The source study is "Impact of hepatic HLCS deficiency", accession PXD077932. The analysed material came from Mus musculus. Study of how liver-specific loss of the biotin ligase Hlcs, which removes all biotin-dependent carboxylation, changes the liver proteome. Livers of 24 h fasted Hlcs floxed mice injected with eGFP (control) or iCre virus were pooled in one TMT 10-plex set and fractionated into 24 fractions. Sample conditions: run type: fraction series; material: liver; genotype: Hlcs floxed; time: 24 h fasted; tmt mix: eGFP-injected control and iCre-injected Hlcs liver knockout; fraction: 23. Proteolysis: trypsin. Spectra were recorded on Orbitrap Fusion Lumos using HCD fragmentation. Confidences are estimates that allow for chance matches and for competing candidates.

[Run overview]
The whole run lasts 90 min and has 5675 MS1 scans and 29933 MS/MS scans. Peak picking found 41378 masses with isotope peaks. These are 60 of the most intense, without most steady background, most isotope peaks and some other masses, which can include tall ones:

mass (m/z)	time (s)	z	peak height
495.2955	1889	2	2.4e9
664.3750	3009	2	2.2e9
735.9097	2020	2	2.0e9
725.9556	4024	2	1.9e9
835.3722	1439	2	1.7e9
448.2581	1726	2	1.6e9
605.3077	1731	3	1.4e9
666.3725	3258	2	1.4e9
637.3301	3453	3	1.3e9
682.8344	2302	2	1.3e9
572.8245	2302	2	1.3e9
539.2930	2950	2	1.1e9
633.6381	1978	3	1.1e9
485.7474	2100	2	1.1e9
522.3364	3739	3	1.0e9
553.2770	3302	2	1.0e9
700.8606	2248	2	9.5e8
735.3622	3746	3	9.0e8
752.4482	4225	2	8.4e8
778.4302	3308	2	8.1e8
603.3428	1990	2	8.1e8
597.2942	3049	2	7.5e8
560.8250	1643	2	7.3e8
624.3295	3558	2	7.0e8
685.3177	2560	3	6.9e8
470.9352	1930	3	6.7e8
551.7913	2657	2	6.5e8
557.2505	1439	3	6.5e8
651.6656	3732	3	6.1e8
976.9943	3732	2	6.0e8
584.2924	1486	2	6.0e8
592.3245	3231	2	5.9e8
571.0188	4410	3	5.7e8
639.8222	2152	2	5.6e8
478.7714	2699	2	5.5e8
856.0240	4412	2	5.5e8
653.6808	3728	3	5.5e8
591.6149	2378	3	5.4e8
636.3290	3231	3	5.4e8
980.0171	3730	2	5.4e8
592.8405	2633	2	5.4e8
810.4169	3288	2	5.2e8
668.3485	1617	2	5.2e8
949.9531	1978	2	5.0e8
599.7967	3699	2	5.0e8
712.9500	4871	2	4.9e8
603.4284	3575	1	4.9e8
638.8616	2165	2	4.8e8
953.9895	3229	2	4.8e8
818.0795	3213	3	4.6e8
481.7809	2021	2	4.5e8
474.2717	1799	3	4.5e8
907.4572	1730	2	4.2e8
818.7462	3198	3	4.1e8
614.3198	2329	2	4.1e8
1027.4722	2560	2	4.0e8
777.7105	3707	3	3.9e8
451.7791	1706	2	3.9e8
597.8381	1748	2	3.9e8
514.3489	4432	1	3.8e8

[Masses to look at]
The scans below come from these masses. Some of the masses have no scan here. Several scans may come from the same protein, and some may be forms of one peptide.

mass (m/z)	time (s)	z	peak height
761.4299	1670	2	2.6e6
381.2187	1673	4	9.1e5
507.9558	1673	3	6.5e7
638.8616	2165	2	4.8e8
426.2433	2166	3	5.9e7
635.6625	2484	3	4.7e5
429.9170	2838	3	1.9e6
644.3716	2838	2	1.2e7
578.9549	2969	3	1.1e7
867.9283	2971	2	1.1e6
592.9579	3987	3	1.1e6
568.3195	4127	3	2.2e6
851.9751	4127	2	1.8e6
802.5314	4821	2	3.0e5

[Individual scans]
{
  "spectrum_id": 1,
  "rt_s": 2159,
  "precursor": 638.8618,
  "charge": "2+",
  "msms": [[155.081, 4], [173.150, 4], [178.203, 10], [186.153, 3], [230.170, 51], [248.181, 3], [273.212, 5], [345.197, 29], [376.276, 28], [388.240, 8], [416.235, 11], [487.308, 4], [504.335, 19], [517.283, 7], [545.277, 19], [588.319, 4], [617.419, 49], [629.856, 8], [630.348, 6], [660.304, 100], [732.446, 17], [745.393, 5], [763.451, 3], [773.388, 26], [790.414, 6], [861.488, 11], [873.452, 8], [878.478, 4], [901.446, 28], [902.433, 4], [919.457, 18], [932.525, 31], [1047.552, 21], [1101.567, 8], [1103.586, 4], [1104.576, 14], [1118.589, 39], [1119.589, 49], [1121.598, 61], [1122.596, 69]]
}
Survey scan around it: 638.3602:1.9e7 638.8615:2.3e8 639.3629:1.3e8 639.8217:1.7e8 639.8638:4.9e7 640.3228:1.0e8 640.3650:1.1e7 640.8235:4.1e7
Fragment ions: whole tag 230.170 | b1 345.197 | y1 376.276 | a2 388.240 | b2 416.235 | y2-NH3 487.308 | y2 504.335 | a3 517.283 | b3 545.277 | y3 617.419 | precursor-H2O^2 629.856 | precursor-NH3^2 630.348 | b4 660.304 | y4 732.446 | a5 745.393 | b5 773.388 | y5 861.488 | a6 873.452 | b6 901.446 | y6 932.525
Putative IDs:
* [TMT6plex]-DAEDLQK[TMT6plex] [0.99]

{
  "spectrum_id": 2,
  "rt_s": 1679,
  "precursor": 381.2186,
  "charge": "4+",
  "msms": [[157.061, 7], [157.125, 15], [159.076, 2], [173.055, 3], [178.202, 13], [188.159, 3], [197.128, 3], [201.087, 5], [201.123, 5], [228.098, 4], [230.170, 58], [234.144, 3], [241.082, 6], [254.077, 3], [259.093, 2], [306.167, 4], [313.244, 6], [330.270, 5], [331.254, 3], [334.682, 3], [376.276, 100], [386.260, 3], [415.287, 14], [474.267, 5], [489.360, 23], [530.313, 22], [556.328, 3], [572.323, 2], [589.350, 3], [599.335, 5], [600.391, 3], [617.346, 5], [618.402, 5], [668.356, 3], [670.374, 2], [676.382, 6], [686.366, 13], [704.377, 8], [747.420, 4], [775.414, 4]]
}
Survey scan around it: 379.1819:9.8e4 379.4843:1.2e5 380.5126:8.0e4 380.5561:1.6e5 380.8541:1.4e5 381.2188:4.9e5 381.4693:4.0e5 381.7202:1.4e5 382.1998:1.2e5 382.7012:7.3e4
Fragment ions: int. SA 159.076 | int. GD 173.055 | int. AE 201.087 | whole tag 230.170 | int. EE-H2O 241.082 | int. EE 259.093 | a1 330.270 | y1 376.276 | b2 415.287 | y2 489.360 | b3 530.313 | a4 589.350 | b4-H2O 599.335 | y3-H2O 600.391 | b4 617.346 | y3 618.402 | a5 676.382 | b5-H2O 686.366 | b5 704.377 | a6 747.420 | b6 775.414
Putative IDs:
* K[TMT6plex]GDSSAEELK[TMT6plex] [0.95]

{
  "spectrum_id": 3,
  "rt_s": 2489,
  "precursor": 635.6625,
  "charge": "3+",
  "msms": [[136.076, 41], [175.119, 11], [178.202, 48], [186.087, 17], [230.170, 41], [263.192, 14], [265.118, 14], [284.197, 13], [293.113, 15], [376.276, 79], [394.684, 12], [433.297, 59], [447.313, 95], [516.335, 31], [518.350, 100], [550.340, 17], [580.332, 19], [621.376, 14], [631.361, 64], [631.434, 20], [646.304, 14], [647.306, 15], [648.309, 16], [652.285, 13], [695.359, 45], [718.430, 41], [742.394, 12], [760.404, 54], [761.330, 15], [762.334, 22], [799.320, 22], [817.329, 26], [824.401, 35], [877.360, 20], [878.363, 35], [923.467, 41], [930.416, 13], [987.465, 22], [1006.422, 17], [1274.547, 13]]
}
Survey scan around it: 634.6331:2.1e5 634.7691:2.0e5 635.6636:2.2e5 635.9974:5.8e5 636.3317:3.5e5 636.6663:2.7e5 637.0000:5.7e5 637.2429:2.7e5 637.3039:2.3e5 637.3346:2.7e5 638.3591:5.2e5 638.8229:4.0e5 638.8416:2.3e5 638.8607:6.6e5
Fragment ions: whole tag 230.170 | y1 376.276 | y2 447.313 | y3 518.350 | y4 631.434 | b5-H2O 652.285 | y12-NH3^2 742.394 | b6-H2O 799.320 | b6 817.329 | b7 930.416 | b11 1274.547
Putative IDs:
* EFQHQM[Oxidation]LASGELAAK[TMT6plex] [0.90]

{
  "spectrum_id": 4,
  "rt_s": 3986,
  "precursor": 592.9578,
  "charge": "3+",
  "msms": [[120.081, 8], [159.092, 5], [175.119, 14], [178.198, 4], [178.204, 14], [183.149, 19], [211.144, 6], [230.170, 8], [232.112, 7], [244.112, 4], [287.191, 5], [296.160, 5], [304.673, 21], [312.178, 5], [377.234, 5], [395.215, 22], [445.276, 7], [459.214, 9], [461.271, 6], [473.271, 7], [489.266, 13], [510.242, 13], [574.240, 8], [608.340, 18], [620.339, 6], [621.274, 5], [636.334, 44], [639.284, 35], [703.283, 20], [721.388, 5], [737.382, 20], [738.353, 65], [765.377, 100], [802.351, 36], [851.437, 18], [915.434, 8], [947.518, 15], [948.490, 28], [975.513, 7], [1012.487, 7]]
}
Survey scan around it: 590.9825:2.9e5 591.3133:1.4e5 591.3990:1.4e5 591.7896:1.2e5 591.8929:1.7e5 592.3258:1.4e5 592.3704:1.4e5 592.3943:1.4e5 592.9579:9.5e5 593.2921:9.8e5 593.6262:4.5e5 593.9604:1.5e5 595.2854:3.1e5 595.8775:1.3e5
Fragment ions: immonium F 120.081 | immonium W 159.092 | y1 175.119 | int. PI-CO 183.149 | int. PI 211.144 | whole tag 230.170 | b1 287.191 | y2 312.178 | y3-CH4SO 395.215 | y3 459.214 | a2 461.271 | b2 489.266 | y4-CH4SO 510.242 | y4 574.240 | a3 608.340 | b3 636.334 | y5-CH4SO 639.284 | y5 703.283 | a4 737.382 | y6-CH4SO 738.353 | b4 765.377 | y6 802.351 | y7-CH4SO 851.437 | y7 915.434 | a6 947.518 | y8-CH4SO 948.490 | b6 975.513 | y8 1012.487
Putative IDs:
* [TMT6plex]-GW[Oxidation]FEPIVEDM[Oxidation]HR [0.75]

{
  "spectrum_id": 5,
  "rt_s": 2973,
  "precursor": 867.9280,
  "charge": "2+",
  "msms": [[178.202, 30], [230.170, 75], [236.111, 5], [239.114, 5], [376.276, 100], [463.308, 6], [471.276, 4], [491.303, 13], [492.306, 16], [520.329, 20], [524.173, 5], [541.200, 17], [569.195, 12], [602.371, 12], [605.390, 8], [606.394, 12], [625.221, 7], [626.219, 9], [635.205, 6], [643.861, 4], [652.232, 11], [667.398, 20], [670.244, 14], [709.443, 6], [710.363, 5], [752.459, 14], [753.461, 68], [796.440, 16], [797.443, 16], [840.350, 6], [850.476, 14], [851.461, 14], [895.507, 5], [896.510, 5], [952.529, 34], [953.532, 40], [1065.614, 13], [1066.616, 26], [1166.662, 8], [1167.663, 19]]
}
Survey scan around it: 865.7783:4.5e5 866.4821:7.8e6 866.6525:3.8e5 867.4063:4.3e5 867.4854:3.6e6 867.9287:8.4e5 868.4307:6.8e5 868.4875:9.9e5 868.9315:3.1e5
Fragment ions: whole tag 230.170 | y1 376.276 | y2 463.308 | y3 520.329 | a5 541.200 | b5 569.195 | b6-H2O 652.232 | y4 667.398 | b6 670.244 | y5 796.440 | y5 isotope 797.443 | b8 840.350 | y6 895.507 | y6 isotope 896.510 | y7 952.529 | y7 isotope 953.532 | y8 1065.614 | y9 1166.662
Putative IDs:
* DDSNHTIGVEFGSK[TMT6plex] [0.99]

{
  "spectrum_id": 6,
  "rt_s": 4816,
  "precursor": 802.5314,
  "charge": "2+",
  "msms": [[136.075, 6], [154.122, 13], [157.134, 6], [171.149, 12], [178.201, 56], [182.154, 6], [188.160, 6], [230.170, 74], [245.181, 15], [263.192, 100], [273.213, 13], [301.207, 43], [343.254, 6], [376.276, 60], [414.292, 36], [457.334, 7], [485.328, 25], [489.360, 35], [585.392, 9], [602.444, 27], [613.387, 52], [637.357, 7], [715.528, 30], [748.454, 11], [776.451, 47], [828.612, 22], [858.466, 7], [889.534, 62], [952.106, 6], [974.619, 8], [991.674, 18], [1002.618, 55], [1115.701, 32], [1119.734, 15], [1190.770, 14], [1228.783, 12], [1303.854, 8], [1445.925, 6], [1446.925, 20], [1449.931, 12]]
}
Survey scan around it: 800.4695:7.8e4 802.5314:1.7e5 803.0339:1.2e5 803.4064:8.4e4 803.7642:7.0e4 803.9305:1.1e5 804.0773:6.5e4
Fragment ions: immonium Y 136.075 | whole tag 230.170 | a1 273.213 | b1 301.207 | y1 376.276 | b2 414.292 | a3 457.334 | b3 485.328 | y2 489.360 | a4 585.392 | y3 602.444 | b4 613.387 | y4 715.528 | a5 748.454 | b5 776.451 | y5 828.612 | b6 889.534 | a7 974.619 | y6 991.674 | b7 1002.618 | b8 1115.701 | y7 1119.734 | y8 1190.770 | b9 1228.783 | y9 1303.854
Putative IDs:
* [TMT6plex]-ALAQYLLLLK[TMT6plex] [0.99]

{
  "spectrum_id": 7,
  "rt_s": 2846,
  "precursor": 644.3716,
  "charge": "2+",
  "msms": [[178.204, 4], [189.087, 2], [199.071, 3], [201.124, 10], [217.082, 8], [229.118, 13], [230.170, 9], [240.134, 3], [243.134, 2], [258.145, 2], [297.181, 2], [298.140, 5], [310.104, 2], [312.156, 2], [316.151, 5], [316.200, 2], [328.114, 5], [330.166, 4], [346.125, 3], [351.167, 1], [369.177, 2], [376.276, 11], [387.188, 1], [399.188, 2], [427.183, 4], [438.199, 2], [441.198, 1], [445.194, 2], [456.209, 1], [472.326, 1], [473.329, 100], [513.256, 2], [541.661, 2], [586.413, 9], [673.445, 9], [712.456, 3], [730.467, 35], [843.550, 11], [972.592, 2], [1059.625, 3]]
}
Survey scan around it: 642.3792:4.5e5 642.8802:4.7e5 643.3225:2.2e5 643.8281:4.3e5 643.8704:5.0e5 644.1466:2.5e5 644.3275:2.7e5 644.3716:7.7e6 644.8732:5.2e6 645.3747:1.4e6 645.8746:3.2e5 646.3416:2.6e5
Fragment ions: int. ES-CO 189.087 | int. ES-H2O 199.071 | a2 201.124 | int. ES 217.082 | b2 229.118 | whole tag 230.170 | int. LGS-H2O 240.134 | int. EL 243.134 | int. LGS 258.145 | b3-H2O 298.140 | int. SEL-H2O 312.156 | b3 316.151 | int. ESE-H2O 328.114 | int. SEL 330.166 | int. ESE 346.125 | y1 376.276 | int. SELG 387.188 | b4-H2O 427.183 | b4 445.194 | y2 473.329 | y3 586.413 | y4 673.445 | y5-H2O 712.456 | y5 730.467 | y6 843.550 | y7 972.592 | y8 1059.625
Putative IDs:
* VESELGSLPK[TMT6plex] [0.99]

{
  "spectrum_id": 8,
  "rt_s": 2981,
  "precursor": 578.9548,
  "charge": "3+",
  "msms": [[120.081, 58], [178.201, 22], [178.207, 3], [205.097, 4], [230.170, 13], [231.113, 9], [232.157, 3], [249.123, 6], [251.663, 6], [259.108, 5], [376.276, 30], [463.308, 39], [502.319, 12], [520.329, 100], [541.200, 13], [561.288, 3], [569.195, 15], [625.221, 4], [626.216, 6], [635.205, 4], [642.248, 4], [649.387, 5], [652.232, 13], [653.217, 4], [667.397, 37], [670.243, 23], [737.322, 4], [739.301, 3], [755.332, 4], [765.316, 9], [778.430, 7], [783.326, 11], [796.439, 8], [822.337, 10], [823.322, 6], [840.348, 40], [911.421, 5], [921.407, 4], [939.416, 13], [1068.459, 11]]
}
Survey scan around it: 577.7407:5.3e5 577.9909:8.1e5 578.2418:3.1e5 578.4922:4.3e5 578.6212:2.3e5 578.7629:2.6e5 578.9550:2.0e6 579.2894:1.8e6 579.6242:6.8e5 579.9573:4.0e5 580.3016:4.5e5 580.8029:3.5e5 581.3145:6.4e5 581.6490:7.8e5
The same neutral mass as scan 5, in a different charge state and at about the same time. The peaks in common include scan 5's b5, b6, b8, y1, y2, y3, y4 and y5.
Fragment ions: immonium F 120.081 | int. FG 205.097 | whole tag 230.170 | y2^2 232.157 | y3-H2O^2 251.663 | y1 376.276 | y2 463.308 | y3-H2O 502.319 | y3 520.329 | a5 541.200 | b5 569.195 | a6 642.248 | y4-H2O 649.387 | b6-H2O 652.232 | b6-NH3 653.217 | y4 667.397 | b6 670.243 | a7 755.332 | b7-H2O 765.316 | y5-H2O 778.430 | b7 783.326 | y5 796.439 | b8-H2O 822.337 | b8-NH3 823.322 | b8 840.348 | a9 911.421 | b9-H2O 921.407 | b9 939.416 | b10 1068.459
Putative IDs:
* DDSNHTIGVEFGSK[TMT6plex] [0.99]

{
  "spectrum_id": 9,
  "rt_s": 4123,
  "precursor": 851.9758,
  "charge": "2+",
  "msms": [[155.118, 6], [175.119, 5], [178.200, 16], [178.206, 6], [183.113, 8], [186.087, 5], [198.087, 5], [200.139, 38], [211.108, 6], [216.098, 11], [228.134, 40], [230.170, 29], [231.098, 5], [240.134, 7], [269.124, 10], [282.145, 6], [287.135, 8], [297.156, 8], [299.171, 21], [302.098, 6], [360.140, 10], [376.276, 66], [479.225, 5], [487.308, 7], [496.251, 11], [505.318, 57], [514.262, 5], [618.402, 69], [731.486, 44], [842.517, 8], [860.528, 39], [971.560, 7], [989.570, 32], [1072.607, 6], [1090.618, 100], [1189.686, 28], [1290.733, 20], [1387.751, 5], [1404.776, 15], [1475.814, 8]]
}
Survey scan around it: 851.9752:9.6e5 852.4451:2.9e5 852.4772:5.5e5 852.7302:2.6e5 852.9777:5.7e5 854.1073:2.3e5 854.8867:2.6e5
Fragment ions: int. AN 186.087 | int. NT-H2O 198.087 | a2 200.139 | b2-NH3 211.108 | int. NT 216.098 | b2 228.134 | whole tag 230.170 | int. TE 231.098 | int. ANT-H2O 269.124 | b3-NH3 282.145 | int. ANT 287.135 | b3 299.171 | int. TEE 360.140 | y1 376.276 | y2-H2O 487.308 | b5-H2O 496.251 | y2 505.318 | b5 514.262 | y3 618.402 | y4 731.486 | y5-H2O 842.517 | y5 860.528 | y6-H2O 971.560 | y6 989.570 | y7-H2O 1072.607 | y7 1090.618 | y8 1189.686 | y9 1290.733 | y10-NH3 1387.751 | y10 1404.776 | y11 1475.814
Putative IDs:
* NLANTVTEEILEK[TMT6plex] [0.99]

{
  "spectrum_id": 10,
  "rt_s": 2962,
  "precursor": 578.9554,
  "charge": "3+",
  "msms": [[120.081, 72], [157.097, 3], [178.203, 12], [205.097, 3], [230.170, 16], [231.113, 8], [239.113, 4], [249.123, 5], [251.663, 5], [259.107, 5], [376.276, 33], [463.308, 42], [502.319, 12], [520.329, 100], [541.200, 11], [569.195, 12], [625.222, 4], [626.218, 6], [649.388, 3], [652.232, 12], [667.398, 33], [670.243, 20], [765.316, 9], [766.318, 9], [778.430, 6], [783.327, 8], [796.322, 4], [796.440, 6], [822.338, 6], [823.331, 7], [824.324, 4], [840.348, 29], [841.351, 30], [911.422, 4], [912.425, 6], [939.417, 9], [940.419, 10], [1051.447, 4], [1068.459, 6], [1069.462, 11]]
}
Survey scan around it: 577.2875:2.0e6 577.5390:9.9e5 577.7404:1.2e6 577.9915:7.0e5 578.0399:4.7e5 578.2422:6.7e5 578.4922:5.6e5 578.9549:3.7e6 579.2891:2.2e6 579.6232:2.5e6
Same precursor as scan 8 and at about the same time. Recurring here: scan 8's b8, b9, b10, y1, y2, y3, y4 and y5.
Fragment ions: immonium F 120.081 | int. GV 157.097 | int. FG 205.097 | whole tag 230.170 | int. HT 239.113 | y3-H2O^2 251.663 | y1 376.276 | y2 463.308 | y3-H2O 502.319 | y3 520.329 | a5 541.200 | b5 569.195 | y4-H2O 649.388 | b6-H2O 652.232 | y4 667.398 | b6 670.243 | b7-H2O 765.316 | y5-H2O 778.430 | b7 783.327 | y5 796.440 | b8-H2O 822.338 | b8 840.348 | b8 isotope 841.351 | a9 911.422 | b9 939.417 | b10 1068.459
Putative IDs:
* DDSNHTIGVEFGSK[TMT6plex] [0.99]

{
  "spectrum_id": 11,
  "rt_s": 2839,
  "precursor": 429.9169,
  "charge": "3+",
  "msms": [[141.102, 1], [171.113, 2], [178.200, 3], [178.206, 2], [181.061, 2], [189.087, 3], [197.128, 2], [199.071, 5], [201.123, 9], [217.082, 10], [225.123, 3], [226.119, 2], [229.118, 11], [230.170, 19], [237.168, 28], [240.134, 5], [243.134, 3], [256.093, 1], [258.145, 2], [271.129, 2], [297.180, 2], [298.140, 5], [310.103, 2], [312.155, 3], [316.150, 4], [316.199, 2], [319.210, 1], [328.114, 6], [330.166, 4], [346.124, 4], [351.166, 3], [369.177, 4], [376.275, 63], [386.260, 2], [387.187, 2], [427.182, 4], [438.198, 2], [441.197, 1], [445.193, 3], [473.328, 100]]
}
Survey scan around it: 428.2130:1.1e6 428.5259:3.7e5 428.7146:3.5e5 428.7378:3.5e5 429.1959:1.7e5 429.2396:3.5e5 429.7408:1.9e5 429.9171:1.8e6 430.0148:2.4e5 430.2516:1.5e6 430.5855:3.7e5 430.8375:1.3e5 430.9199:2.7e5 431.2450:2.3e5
Same neutral mass as scan 7, in a different charge state and at about the same time. The peaks in common include scan 7's b2, b3, b4, y1 and y2.
Fragment ions: int. LG 171.113 | int. ES-CO 189.087 | int. ES-H2O 199.071 | a2 201.123 | int. ES 217.082 | int. EL-H2O 225.123 | b2 229.118 | whole tag 230.170 | y2^2 237.168 | int. LGS-H2O 240.134 | int. EL 243.134 | int. LGS 258.145 | b3-H2O 298.140 | int. SEL-H2O 312.155 | b3 316.150 | int. ESE-H2O 328.114 | int. SEL 330.166 | int. ESE 346.124 | y1 376.275 | int. SELG 387.187 | b4-H2O 427.182 | b4 445.193 | y2 473.328
Putative IDs:
* VESELGSLPK[TMT6plex] [0.98]

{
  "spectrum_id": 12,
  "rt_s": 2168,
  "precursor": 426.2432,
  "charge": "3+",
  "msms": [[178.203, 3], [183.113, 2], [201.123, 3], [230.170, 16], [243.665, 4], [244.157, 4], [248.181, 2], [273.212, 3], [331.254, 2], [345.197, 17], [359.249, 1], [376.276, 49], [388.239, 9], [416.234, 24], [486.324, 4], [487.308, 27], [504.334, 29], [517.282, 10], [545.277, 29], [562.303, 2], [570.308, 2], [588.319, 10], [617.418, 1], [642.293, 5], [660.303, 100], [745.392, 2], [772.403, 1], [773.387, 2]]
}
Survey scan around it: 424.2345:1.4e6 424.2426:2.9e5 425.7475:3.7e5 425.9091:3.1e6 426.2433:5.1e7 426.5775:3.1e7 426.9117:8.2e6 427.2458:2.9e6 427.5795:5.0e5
Same neutral mass as scan 1, at another charge and at about the same time. Recurring here: scan 1's b1, b2, b3, b4, b5, y1, y2 and y3.
Fragment ions: whole tag 230.170 | y2-NH3^2 244.157 | b1 345.197 | y1-NH3 359.249 | y1 376.276 | a2 388.239 | b2 416.234 | y2-H2O 486.324 | y2-NH3 487.308 | y2 504.334 | a3 517.282 | b3 545.277 | y3 617.418 | b4-H2O 642.293 | b4 660.303 | a5 745.392 | b5 773.387
Putative IDs:
* [TMT6plex]-DAEDLQK[TMT6plex] [0.99]

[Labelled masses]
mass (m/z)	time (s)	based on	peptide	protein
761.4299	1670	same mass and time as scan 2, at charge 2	K[TMT6plex]GDSSAEELK[TMT6plex]	Rpl13
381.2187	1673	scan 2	K[TMT6plex]GDSSAEELK[TMT6plex]	Rpl13
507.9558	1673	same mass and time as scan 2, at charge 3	K[TMT6plex]GDSSAEELK[TMT6plex]	Rpl13
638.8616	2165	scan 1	[TMT6plex]-DAEDLQK[TMT6plex]	Apoe
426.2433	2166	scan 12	[TMT6plex]-DAEDLQK[TMT6plex]	Apoe
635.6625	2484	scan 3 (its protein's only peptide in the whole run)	EFQHQM[Oxidation]LASGELAAK[TMT6plex]	Mmaa (rests on one peptide)
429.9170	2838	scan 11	VESELGSLPK[TMT6plex]	Pxmp2
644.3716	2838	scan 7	VESELGSLPK[TMT6plex]	Pxmp2
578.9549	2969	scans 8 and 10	DDSNHTIGVEFGSK[TMT6plex]	Rab4a
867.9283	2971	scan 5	DDSNHTIGVEFGSK[TMT6plex]	Rab4a
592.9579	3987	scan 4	[TMT6plex]-GW[Oxidation]FEPIVEDM[Oxidation]HR (uncertain)	Apoe, if the peptide is right
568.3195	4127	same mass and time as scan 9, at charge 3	NLANTVTEEILEK[TMT6plex]	Syncrip
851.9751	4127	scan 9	NLANTVTEEILEK[TMT6plex]	Syncrip
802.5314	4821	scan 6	[TMT6plex]-ALAQYLLLLK[TMT6plex]	Pxmp2

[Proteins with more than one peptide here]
- Scans 6, 7 and 11: 2 peptides of Peroxisomal membrane protein 2 (Pxmp2, P42925). These scans cover residues 10-19 and 21-30 of its 194 residues.